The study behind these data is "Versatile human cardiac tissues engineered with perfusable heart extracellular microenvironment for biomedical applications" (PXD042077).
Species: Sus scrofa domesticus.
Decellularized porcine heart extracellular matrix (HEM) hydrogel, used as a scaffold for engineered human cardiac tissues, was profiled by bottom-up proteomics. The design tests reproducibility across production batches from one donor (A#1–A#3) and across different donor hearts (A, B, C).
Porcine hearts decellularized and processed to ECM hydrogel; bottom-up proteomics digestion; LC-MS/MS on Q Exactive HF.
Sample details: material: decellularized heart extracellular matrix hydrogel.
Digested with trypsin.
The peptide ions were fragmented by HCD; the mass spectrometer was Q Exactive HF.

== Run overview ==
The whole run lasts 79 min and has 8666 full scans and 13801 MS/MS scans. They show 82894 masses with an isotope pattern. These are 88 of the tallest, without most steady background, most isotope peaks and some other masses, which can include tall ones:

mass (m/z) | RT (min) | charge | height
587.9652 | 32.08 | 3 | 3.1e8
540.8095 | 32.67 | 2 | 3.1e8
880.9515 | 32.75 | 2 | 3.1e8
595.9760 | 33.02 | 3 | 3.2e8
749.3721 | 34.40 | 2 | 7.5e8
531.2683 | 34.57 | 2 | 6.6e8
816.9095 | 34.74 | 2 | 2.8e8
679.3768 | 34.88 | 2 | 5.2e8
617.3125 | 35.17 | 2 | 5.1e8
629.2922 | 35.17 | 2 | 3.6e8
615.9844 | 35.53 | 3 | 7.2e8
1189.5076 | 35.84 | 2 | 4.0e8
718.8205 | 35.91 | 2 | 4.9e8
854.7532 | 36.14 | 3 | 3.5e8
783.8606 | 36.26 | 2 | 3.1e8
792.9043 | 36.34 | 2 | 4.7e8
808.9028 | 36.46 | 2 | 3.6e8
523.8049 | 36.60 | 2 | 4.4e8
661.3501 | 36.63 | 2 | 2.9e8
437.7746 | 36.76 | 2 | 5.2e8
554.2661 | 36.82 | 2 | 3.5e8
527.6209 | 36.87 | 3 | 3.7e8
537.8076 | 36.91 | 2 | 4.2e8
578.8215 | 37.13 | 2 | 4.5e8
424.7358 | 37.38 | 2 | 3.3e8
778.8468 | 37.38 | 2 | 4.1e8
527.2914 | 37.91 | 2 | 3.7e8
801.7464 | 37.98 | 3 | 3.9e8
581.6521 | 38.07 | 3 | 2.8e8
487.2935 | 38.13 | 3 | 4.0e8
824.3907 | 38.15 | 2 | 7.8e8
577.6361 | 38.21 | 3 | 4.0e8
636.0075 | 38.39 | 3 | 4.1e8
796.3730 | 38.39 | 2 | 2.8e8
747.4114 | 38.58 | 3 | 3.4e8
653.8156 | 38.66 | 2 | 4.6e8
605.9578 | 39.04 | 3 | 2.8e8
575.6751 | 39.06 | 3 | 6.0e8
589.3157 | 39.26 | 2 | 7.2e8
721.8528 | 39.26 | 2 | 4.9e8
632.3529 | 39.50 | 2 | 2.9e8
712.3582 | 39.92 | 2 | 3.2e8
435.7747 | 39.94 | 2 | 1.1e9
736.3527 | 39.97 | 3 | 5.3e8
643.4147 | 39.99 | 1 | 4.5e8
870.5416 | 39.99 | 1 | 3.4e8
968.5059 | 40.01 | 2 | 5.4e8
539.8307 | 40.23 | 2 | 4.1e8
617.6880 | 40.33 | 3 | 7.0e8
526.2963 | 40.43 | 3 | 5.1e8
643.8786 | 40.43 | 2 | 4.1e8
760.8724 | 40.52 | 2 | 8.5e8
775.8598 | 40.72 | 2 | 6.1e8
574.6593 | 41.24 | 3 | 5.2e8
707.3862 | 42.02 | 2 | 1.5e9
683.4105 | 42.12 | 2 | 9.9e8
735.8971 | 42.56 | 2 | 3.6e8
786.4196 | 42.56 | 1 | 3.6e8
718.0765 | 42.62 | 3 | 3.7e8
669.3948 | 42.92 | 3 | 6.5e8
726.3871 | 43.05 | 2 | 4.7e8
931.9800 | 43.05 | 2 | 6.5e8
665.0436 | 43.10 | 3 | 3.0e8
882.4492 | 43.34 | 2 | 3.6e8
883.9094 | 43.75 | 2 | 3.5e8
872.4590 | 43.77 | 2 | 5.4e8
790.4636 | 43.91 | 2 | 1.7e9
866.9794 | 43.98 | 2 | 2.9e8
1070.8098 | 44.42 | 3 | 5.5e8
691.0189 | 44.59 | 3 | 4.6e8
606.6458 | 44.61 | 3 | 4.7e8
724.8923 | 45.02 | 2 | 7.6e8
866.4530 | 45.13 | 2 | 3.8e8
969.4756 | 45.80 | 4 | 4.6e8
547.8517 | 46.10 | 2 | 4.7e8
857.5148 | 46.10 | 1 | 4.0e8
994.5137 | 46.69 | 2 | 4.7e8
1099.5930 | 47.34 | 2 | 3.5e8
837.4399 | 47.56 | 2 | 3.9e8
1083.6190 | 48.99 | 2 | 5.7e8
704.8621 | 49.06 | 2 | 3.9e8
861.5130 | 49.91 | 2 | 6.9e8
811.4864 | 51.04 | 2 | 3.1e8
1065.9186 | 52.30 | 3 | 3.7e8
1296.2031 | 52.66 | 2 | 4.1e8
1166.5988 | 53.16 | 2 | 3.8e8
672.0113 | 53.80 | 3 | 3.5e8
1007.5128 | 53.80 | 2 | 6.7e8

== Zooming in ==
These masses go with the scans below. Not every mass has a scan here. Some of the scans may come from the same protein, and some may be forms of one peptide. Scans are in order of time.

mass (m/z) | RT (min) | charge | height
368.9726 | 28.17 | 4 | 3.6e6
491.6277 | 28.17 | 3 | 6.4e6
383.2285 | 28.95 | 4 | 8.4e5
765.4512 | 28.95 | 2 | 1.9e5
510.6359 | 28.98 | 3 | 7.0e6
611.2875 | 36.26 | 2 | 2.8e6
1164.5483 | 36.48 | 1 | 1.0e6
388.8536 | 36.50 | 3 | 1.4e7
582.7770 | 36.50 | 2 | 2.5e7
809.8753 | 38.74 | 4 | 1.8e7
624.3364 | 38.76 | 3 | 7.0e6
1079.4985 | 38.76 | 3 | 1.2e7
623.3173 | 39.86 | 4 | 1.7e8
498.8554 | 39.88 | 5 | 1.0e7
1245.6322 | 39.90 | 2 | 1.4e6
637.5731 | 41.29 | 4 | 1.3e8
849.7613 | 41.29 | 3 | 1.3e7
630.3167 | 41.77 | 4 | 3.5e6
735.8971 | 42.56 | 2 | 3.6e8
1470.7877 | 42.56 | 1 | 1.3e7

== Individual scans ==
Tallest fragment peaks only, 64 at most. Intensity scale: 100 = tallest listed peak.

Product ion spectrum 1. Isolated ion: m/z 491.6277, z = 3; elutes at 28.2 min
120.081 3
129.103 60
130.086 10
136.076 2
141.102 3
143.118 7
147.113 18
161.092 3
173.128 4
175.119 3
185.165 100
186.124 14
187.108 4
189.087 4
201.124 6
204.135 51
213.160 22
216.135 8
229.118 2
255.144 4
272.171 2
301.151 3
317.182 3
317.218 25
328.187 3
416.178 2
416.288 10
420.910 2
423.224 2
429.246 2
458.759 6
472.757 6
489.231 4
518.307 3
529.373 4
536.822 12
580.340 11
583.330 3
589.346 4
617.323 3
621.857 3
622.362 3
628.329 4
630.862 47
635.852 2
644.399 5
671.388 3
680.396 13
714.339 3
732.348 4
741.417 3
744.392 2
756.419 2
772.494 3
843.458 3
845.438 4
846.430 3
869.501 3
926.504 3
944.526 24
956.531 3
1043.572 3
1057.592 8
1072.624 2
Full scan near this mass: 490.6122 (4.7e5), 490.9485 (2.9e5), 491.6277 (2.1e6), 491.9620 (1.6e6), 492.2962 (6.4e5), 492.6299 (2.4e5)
Peptide call: LVTSKGDKDIVIGK [99%]
Source protein: Fibrinogen alpha chain (A0A8D1JIP8)
Annotation:
- y1-H2O, 129.103
- y1-NH3, 130.086
- y1, 147.113
- int TS-CO, 161.092
- int VT-CO, 173.128
- a2, 185.165
- y2-H2O, 186.124
- y2-NH3, 187.108
- int TS, 189.087
- int VT, 201.124
- y2, 204.135
- b2, 213.160
- int SK, 216.135
- int DI, 229.118
- int KGD, 301.151
- int TSK, 317.182
- y3, 317.218
- int DIV, 328.187
- int GDKD, 416.178
- y4, 416.288
- y12^3, 420.910
- int KGDK, 429.246
- b9^2, 472.757
- y5, 529.373
- y10^2, 536.822
- y11^2, 580.340
- y12-H2O^2, 621.857
- y12-H2O^2 M+1, 622.362
- y12^2, 630.862
- y6, 644.399
- y13-H2O^2, 671.388
- y13^2, 680.396
- y7, 772.494
- b9-H2O, 926.504
- b10, 1057.592

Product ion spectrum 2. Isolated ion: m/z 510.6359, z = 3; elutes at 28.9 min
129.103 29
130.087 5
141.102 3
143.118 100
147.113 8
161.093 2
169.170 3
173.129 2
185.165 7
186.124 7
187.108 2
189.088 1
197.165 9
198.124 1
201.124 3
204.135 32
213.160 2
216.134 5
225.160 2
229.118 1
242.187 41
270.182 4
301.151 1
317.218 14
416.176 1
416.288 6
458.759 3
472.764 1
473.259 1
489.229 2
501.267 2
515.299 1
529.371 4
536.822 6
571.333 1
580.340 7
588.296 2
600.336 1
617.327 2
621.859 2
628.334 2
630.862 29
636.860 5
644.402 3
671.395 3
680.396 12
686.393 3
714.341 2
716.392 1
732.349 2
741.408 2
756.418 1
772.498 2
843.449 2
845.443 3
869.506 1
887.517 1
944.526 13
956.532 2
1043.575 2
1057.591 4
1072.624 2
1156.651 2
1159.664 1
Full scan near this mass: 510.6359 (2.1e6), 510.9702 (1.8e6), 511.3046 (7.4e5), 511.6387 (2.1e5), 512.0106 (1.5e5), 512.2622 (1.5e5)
Relative to scan 1, this peptide measures about 57.02 Da heavier. The peaks in common include scan 1's y4, y5, y6, y7, y10^2, y11^2, y12^2 and y13^2. Shifted by that mass, divided by the ion's charge: that scan's b2 to 270.182, b9^2 to 501.267.
Peptide call: [+57.0215]-LVTSKGDKDIVIGK [90%]
Source protein: Fibrinogen alpha chain (A0A8D1JIP8)
Annotation:
- y1-H2O, 129.103
- y1-NH3, 130.087
- a1, 143.118
- y1, 147.113
- int TS-CO, 161.093
- int VT-CO, 173.129
- int IV-CO, 185.165
- y2-H2O, 186.124
- y2-NH3, 187.108
- int TS, 189.088
- int SK-H2O, 198.124
- int VT, 201.124
- y2, 204.135
- int IV, 213.160
- int SK, 216.134
- int DI, 229.118
- a2, 242.187
- b2, 270.182
- int KGD, 301.151
- y3, 317.218
- int GDKD, 416.176
- y4, 416.288
- b9^2, 501.267
- y5, 529.371
- y10^2, 536.822
- y11-H2O^2, 571.333
- y11^2, 580.340
- y12-H2O^2, 621.859
- y12^2, 630.862
- y6, 644.402
- y13-H2O^2, 671.395
- y13^2, 680.396
- y7, 772.498
- y8-H2O, 869.506
- y8, 887.517
- y11, 1159.664

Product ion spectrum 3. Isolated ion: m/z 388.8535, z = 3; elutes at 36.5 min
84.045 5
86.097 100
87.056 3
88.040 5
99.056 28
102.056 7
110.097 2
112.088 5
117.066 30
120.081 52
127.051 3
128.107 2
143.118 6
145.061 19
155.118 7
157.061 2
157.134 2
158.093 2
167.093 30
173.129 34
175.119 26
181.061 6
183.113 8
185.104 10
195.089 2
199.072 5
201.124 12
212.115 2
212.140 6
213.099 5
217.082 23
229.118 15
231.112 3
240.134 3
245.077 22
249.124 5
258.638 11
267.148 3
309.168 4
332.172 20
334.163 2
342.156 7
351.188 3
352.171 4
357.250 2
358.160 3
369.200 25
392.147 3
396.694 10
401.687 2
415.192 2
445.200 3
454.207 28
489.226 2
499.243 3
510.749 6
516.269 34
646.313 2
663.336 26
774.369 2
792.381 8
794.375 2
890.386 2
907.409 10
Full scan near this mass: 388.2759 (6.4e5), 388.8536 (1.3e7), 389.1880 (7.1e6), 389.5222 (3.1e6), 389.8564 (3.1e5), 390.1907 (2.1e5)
Peptide call: GSLDEFFH[+57.0215]R [90%]
Source protein: Fibrinogen alpha chain (A0A8D1JIP8)
Annotation:
- immonium E-H2O, 84.045
- immonium L/I, 86.097
- immonium D, 88.040
- immonium E, 102.056
- immonium R-NH3, 112.088
- a2, 117.066
- immonium F, 120.081
- b2-H2O, 127.051
- b2, 145.061
- y1-NH3, 158.093
- int SL-CO, 173.129
- y1, 175.119
- int SL-H2O, 183.113
- y2^2, 185.104
- int SL, 201.124
- int DE-CO, 217.082
- int LD, 229.118
- b3-H2O, 240.134
- int DE, 245.077
- y3^2, 258.638
- y4^2, 332.172
- int FH[+57.0215], 342.156
- y2-H2O, 351.188
- y2-NH3, 352.171
- int LDE, 358.160
- y2, 369.200
- int DEF, 392.147
- y5^2, 396.694
- y6-H2O^2, 445.200
- y6^2, 454.207
- int FFH[+57.0215], 489.226
- y3-NH3, 499.243
- y7^2, 510.749
- y3, 516.269
- y4-NH3, 646.313
- y4, 663.336
- y5-H2O, 774.369
- y5, 792.381
- y6-NH3, 890.386
- y6, 907.409

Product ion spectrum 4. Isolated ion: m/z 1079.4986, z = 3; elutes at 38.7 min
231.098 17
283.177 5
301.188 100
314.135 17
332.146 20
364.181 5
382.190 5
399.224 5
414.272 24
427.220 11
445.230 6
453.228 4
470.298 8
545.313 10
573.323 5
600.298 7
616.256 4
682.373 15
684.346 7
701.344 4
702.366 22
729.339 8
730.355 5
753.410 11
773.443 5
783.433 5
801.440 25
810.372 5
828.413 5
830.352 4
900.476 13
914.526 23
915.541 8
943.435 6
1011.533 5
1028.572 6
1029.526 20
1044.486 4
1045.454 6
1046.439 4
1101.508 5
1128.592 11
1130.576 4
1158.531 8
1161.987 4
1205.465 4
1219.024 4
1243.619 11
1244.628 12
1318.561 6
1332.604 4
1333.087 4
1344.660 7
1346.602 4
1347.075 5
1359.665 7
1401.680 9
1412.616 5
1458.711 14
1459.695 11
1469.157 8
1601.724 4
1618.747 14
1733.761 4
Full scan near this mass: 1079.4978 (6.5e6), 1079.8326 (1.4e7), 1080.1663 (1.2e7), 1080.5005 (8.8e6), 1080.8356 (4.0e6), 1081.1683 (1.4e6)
Peptide call: TETIKEVINSEDGSDC[+57.0215]GGTDVEFAHMLPGK [99%]
Source protein: Fibrinogen alpha chain (A0A8D1JIP8)
Annotation:
- b2, 231.098
- y3-H2O, 283.177
- y3, 301.188
- b3-H2O, 314.135
- b3, 332.146
- int HML, 382.190
- y4, 414.272
- b4-H2O, 427.220
- b4, 445.230
- int AHML, 453.228
- int IKEV, 470.298
- y5, 545.313
- b5, 573.323
- y6, 682.373
- y13^2, 701.344
- b6, 702.366
- y7, 753.410
- a7, 773.443
- b7-H2O, 783.433
- b7, 801.440
- y8, 900.476
- b8, 914.526
- b9-NH3, 1011.533
- b9, 1028.572
- y9, 1029.526
- b20-NH3^2, 1046.439
- y10, 1128.592
- y22^2, 1161.987
- y11, 1243.619
- b11, 1244.628
- y12, 1344.660
- b25^2, 1346.602
- b12, 1359.665
- y13, 1401.680
- y14, 1458.711
- b15-NH3, 1601.724
- b15, 1618.747
- y16, 1733.761

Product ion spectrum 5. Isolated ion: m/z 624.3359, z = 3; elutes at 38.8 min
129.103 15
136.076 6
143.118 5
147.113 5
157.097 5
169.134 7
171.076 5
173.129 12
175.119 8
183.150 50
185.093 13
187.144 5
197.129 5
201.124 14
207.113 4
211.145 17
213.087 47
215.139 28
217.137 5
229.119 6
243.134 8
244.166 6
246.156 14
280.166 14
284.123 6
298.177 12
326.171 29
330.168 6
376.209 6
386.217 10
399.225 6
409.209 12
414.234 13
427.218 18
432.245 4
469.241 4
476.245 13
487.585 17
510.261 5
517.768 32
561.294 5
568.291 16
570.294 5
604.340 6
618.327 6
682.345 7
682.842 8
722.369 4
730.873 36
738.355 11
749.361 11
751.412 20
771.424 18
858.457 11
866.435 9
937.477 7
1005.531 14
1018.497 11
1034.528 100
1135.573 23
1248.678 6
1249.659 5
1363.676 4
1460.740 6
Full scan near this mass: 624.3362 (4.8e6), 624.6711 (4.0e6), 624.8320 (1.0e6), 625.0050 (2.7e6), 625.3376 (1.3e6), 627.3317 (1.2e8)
Peptide call: ISPLPDITPADFKTQ[+0.9840]AR [98%]
Source protein: Fibrinogen alpha chain (A0A8D1JIP8)
Annotation:
- int SP-CO, 157.097
- a2, 173.129
- y1, 175.119
- int PL-CO, 183.150
- int SP, 185.093
- int IT-CO, 187.144
- int IT-H2O, 197.129
- b2, 201.124
- int PL, 211.145
- int PD, 213.087
- int IT, 215.139
- int DI, 229.119
- y2, 246.156
- b3-H2O, 280.166
- int PAD, 284.123
- b3, 298.177
- int LPD, 326.171
- int DIT, 330.168
- y6^2, 376.209
- int PDIT, 427.218
- y8^2, 469.241
- y4, 476.245
- y9^2, 517.768
- y10^2, 568.291
- y5, 604.340
- p-H2O^3, 618.327
- y12^2, 682.345
- y12^2 M+1, 682.842
- y13^2, 730.873
- y6, 751.412
- y7, 866.435
- y8, 937.477
- y9, 1034.528
- y10, 1135.573
- b12-H2O, 1249.659
- y12, 1363.676
- y13, 1460.740

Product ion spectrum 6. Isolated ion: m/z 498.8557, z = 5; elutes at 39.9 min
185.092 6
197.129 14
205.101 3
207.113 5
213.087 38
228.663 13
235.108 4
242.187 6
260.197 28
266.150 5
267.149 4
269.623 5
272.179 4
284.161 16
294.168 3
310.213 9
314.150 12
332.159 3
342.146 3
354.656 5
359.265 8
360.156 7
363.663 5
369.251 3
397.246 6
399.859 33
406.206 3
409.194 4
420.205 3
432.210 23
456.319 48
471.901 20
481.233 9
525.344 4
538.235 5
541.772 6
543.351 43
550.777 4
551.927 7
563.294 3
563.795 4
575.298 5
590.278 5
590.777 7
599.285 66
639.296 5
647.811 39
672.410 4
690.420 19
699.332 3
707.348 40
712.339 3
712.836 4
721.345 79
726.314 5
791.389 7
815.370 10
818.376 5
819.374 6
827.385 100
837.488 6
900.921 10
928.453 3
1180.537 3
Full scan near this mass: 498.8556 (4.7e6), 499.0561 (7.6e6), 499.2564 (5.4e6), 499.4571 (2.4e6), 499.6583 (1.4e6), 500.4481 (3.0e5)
Peptide call: HRDETSLSRDPFPDFFSPVLK [99%]
Source protein: Fibrinogen alpha chain (A0A8D1JIP8)
Annotation:
- int SP, 185.092
- int PV, 197.129
- b3^2, 205.101
- int FS-CO, 207.113
- int DP, 213.087
- y4^2, 228.663
- int FS, 235.108
- y2-H2O, 242.187
- y2, 260.197
- int SPV-H2O, 266.150
- b4^2, 269.623
- y5^2, 272.179
- int SPV, 284.161
- b2, 294.168
- int PVL, 310.213
- int FSP-H2O, 314.150
- int FSP, 332.159
- b6-H2O^2, 354.656
- y3, 359.265
- int DPF, 360.156
- b6^2, 363.663
- int SPVL, 397.246
- b10^3, 399.859
- b3, 409.194
- b7^2, 420.205
- b11^3, 432.210
- y4, 456.319
- b12^3, 481.233
- y5-H2O, 525.344
- b4, 538.235
- b9^2, 541.772
- y5, 543.351
- b14^3, 551.927
- b10-H2O^2, 590.278
- b10-NH3^2, 590.777
- b10^2, 599.285
- b11^2, 647.811
- y6-H2O, 672.410
- y6, 690.420
- b12-H2O^2, 712.339
- b12-NH3^2, 712.836
- b12^2, 721.345
- b6, 726.314
- b14-H2O^2, 818.376
- b14^2, 827.385
- y7, 837.488
- b15^2, 900.921
- b10-NH3, 1180.537

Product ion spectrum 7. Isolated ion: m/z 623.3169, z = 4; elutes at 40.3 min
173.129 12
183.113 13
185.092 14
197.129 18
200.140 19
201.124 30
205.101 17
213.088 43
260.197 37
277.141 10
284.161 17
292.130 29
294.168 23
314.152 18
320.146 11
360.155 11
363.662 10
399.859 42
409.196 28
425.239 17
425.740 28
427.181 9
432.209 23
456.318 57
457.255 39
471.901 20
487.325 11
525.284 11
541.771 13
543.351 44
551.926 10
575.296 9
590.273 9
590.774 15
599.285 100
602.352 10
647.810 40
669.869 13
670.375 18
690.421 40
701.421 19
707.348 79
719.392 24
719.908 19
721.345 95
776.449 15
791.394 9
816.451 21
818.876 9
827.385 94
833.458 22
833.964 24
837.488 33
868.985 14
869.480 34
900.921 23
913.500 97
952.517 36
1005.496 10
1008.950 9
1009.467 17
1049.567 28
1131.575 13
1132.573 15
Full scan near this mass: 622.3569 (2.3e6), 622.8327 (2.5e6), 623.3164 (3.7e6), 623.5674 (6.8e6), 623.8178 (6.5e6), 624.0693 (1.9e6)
Same neutral mass as scan 6, at another charge and at about the same time. Shared peaks include that scan's b14^2, b14^3, b15^2, y2, y4, y5, y6 and y7.
Peptide call: HRDETSLSRDPFPDFFSPVLK [99%]
Source protein: Fibrinogen alpha chain (A0A8D1JIP8)
Annotation:
- int SL-CO, 173.129
- int SL-H2O, 183.113
- int SP, 185.092
- int PV, 197.129
- int SL, 201.124
- b3^2, 205.101
- int DP, 213.088
- y2, 260.197
- b2-NH3, 277.141
- int SPV, 284.161
- b2, 294.168
- b5^2, 320.146
- int DPF, 360.155
- b6^2, 363.662
- b10^3, 399.859
- b3, 409.196
- b11^3, 432.209
- y4, 456.318
- y9^2, 525.284
- b9^2, 541.771
- y5, 543.351
- b14^3, 551.926
- b10-H2O^2, 590.273
- b10-NH3^2, 590.774
- b10^2, 599.285
- b11^2, 647.810
- y6, 690.421
- b12^2, 721.345
- b14-NH3^2, 818.876
- b14^2, 827.385
- y7, 837.488
- b15^2, 900.921
- y8, 952.517
- y9, 1049.567

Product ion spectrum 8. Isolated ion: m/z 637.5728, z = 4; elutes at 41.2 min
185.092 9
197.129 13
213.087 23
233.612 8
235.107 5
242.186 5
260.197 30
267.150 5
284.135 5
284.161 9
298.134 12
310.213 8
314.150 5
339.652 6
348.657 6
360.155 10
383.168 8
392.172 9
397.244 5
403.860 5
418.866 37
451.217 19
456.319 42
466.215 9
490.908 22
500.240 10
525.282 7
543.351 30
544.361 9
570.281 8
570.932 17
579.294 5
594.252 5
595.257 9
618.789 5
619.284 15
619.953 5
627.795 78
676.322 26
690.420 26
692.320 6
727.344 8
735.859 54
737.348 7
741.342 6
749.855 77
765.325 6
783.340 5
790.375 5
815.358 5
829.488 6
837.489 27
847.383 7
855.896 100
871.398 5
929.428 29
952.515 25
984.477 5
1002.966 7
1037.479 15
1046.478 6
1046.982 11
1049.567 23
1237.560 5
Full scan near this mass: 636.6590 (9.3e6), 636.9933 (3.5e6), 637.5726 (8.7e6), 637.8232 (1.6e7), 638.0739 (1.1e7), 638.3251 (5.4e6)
Peptide call: H[+57.0215]RDETSLSRDPFPDFFSPVLK [50%]; or [+57.0215]-HRDETSLSRDPFPDFFSPVLK [15%]; or anything else [35%]
Source protein: Fibrinogen alpha chain (A0A8D1JIP8), if the peptide is right
Annotation (top candidate):
- int SP, 185.092
- int PV, 197.129
- int DP, 213.087
- b3^2, 233.612
- int FS, 235.107
- y2-H2O, 242.186
- y2, 260.197
- int SPV, 284.161
- b4^2, 298.134
- int PVL, 310.213
- b5-H2O^2, 339.652
- b5^2, 348.657
- int DPF, 360.155
- b6-H2O^2, 383.168
- b6^2, 392.172
- int SPVL, 397.244
- b10^3, 418.866
- b11^3, 451.217
- y4, 456.319
- b3, 466.215
- b12^3, 500.240
- y9^2, 525.282
- y5, 543.351
- b9^2, 570.281
- b14^3, 570.932
- int PDFFS, 594.252
- b4, 595.257
- b10-H2O^2, 618.789
- b10-NH3^2, 619.284
- b15^3, 619.953
- b10^2, 627.795
- b11^2, 676.322
- y6, 690.420
- b12-NH3^2, 741.342
- b12^2, 749.855
- b6-H2O, 765.325
- b6, 783.340
- y7, 837.489
- b14-NH3^2, 847.383
- b14^2, 855.896
- b15^2, 929.428
- y8, 952.515
- b16^2, 1002.966
- b17-H2O^2, 1037.479
- b17^2, 1046.478
- b17^2 M+1, 1046.982
- y9, 1049.567
- b10-NH3, 1237.560

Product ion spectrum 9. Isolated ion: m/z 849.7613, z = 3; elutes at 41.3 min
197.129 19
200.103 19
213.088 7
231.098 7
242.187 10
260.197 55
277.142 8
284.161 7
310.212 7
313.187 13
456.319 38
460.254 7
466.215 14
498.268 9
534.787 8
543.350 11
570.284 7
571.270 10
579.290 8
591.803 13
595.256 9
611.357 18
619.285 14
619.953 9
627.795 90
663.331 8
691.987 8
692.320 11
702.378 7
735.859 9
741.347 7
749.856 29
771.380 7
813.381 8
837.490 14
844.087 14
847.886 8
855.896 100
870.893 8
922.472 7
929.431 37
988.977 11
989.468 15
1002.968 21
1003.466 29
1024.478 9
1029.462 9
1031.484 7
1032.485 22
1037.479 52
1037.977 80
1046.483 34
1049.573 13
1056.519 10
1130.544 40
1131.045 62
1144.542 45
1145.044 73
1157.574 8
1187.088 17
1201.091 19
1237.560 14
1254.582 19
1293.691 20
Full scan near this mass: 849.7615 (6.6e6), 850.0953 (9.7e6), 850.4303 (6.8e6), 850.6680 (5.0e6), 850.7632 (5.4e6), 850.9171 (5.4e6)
Compared with scan 6, the neutral mass is about 57.02 Da heavier. The peaks in common include scan 6's y2, y4, y5 and y7. Moved by the same mass, divided by the ion's charge: scan 6's b3 to 466.215, b4 to 595.256, b9^2 to 570.284, b10^2 to 627.795, b12^2 to 749.856.
Peptide call: H[+57.0215]RDETSLSRDPFPDFFSPVLK [55%]; or HRD[+57.0215]ETSLSRDPFPDFFSPVLK [10%]; or anything else [35%]
Source protein: Fibrinogen alpha chain (A0A8D1JIP8), if the peptide is right
Annotation (top candidate):
- int PV, 197.129
- int DP, 213.088
- int ET, 231.098
- y2-H2O, 242.187
- y2, 260.197
- int SPV, 284.161
- int PVL, 310.212
- y4, 456.319
- b3, 466.215
- y5, 543.350
- b9^2, 570.284
- b4, 595.256
- b10-NH3^2, 619.285
- b10^2, 627.795
- b12-NH3^2, 741.347
- b12^2, 749.856
- y7, 837.490
- p-NH3^3, 844.087
- b14^2, 855.896
- b15^2, 929.431
- b16^2, 1002.968
- b16^2 M+1, 1003.466
- b17-H2O^2, 1037.479
- b17-NH3^2, 1037.977
- b17^2, 1046.483
- y9, 1049.573
- b19^2, 1144.542
- b19^2 M+1, 1145.044
- b20^2, 1201.091
- b10-NH3, 1237.560
- b10, 1254.582
- y11, 1293.691

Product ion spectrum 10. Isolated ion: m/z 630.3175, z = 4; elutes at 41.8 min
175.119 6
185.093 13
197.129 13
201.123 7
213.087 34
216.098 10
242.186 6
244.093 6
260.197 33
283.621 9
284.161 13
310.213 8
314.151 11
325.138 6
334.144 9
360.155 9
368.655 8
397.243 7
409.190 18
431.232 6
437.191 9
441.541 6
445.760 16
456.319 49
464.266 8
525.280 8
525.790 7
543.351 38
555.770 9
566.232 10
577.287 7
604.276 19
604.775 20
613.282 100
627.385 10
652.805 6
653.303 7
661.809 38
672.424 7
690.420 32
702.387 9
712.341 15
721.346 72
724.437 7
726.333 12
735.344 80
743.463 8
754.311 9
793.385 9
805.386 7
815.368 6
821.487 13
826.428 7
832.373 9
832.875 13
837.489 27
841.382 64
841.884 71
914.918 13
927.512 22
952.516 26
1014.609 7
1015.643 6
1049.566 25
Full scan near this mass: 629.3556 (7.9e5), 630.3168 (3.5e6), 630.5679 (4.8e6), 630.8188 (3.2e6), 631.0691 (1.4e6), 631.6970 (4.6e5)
Peptide call: [+27.9949]-HRDETSLSRDPFPDFFSPVLK [50%]; or anything else [50%]
Source protein: Fibrinogen alpha chain (A0A8D1JIP8), if the peptide is right
Annotation:
- int SP, 185.093
- int PV, 197.129
- int SL, 201.123
- int DP, 213.087
- y2-H2O, 242.186
- y2, 260.197
- b4^2, 283.621
- int SPV, 284.161
- int PVL, 310.213
- b5-H2O^2, 325.138
- b5^2, 334.144
- int DPF, 360.155
- b6-H2O^2, 368.655
- int SPVL, 397.243
- b10^3, 409.190
- int FSPV, 431.232
- b3, 437.191
- b11^3, 441.541
- y4, 456.319
- y5, 543.351
- b9^2, 555.770
- b4, 566.232
- b10-H2O^2, 604.276
- b10-NH3^2, 604.775
- b10^2, 613.282
- b11-H2O^2, 652.805
- b11-H2O^2 M+1, 653.303
- b11^2, 661.809
- y6, 690.420
- b12-H2O^2, 726.333
- b12^2, 735.344
- b6, 754.311
- y14^2, 826.428
- b14-H2O^2, 832.373
- b14-NH3^2, 832.875
- y7, 837.489
- b14^2, 841.382
- b14^2 M+1, 841.884
- b15^2, 914.918
- y8, 952.516
- y9, 1049.566

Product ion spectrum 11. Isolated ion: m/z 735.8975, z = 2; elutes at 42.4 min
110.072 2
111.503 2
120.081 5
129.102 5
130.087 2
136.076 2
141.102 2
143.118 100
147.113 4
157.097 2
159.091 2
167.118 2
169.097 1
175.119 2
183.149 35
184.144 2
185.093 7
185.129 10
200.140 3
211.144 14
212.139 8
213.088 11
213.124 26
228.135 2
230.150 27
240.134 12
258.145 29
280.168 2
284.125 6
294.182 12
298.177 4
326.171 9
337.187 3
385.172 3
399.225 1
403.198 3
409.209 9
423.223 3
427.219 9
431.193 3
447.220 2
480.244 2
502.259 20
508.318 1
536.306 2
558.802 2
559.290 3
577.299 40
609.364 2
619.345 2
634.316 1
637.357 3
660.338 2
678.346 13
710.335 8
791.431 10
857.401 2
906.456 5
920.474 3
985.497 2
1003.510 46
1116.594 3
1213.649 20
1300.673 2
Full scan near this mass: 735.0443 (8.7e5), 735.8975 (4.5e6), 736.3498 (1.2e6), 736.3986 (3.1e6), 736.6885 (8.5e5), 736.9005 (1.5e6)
Peptide call: [+57.0215]-ISPLPDITPADFK [90%]
Source protein: Fibrinogen alpha chain (A0A8D1JIP8)
Annotation:
- immonium F, 120.081
- y1-H2O, 129.102
- y1-NH3, 130.087
- int PA-CO, 141.102
- a1, 143.118
- y1, 147.113
- int SP-CO, 157.097
- int PA, 169.097
- int PL-CO, 183.149
- int SP, 185.093
- int PL, 211.144
- int PD, 213.088
- a2, 230.150
- b2-H2O, 240.134
- b2, 258.145
- int SPL-H2O, 280.168
- int PAD, 284.125
- y2, 294.182
- int SPL, 298.177
- int LPD, 326.171
- b3-H2O, 337.187
- int TPAD, 385.172
- y3, 409.209
- int PLPD, 423.223
- int PDIT, 427.219
- int PADF, 431.193
- y4, 480.244
- y9^2, 502.259
- int PLPDI, 536.306
- y10^2, 558.802
- y5-H2O, 559.290
- y5, 577.299
- int PLPDIT, 637.357
- y6-H2O, 660.338
- y6, 678.346
- y7, 791.431
- y8, 906.456
- y9-H2O, 985.497
- y9, 1003.510
- y10, 1116.594
- y11, 1213.649
- y12, 1300.673

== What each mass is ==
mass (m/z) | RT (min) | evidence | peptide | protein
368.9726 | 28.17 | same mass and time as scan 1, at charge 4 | LVTSKGDKDIVIGK | Fibrinogen alpha chain (A0A8D1JIP8)
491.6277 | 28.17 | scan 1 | LVTSKGDKDIVIGK | Fibrinogen alpha chain (A0A8D1JIP8)
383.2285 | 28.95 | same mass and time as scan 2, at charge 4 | [+57.0215]-LVTSKGDKDIVIGK | Fibrinogen alpha chain (A0A8D1JIP8)
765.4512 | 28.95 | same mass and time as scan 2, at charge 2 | [+57.0215]-LVTSKGDKDIVIGK | Fibrinogen alpha chain (A0A8D1JIP8)
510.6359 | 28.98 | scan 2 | [+57.0215]-LVTSKGDKDIVIGK | Fibrinogen alpha chain (A0A8D1JIP8)
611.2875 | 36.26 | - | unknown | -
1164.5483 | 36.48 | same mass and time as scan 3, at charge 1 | GSLDEFFH[+57.0215]R | Fibrinogen alpha chain (A0A8D1JIP8)
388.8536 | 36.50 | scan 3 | GSLDEFFH[+57.0215]R | Fibrinogen alpha chain (A0A8D1JIP8)
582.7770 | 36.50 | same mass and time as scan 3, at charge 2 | GSLDEFFH[+57.0215]R | Fibrinogen alpha chain (A0A8D1JIP8)
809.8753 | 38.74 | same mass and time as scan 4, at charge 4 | TETIKEVINSEDGSDC[+57.0215]GGTDVEFAHMLPGK | Fibrinogen alpha chain (A0A8D1JIP8)
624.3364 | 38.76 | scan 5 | ISPLPDITPADFKTQ[+0.9840]AR | Fibrinogen alpha chain (A0A8D1JIP8)
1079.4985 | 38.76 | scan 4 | TETIKEVINSEDGSDC[+57.0215]GGTDVEFAHMLPGK | Fibrinogen alpha chain (A0A8D1JIP8)
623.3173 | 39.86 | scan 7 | HRDETSLSRDPFPDFFSPVLK | Fibrinogen alpha chain (A0A8D1JIP8)
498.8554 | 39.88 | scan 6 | HRDETSLSRDPFPDFFSPVLK | Fibrinogen alpha chain (A0A8D1JIP8)
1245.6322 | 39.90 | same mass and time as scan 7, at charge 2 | HRDETSLSRDPFPDFFSPVLK | Fibrinogen alpha chain (A0A8D1JIP8)
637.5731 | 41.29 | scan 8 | H[+57.0215]RDETSLSRDPFPDFFSPVLK (only a guess) | Fibrinogen alpha chain (A0A8D1JIP8), if the peptide is right
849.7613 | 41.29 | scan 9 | H[+57.0215]RDETSLSRDPFPDFFSPVLK (uncertain) | Fibrinogen alpha chain (A0A8D1JIP8), if the peptide is right
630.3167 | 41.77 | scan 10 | [+27.9949]-HRDETSLSRDPFPDFFSPVLK (only a guess) | Fibrinogen alpha chain (A0A8D1JIP8), if the peptide is right
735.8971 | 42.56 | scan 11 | [+57.0215]-ISPLPDITPADFK | Fibrinogen alpha chain (A0A8D1JIP8)
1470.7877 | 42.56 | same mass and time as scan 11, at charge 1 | [+57.0215]-ISPLPDITPADFK | Fibrinogen alpha chain (A0A8D1JIP8)

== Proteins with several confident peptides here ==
- Scans 1, 2, 3, 4, 5, 6, 7 and 11: 6 peptides of Fibrinogen alpha chain (A0A8D1JIP8). These scans cover residues 227-243, 498-511 and 541-600 of its 923 residues. Scans 8, 9 and 10 may belong here too.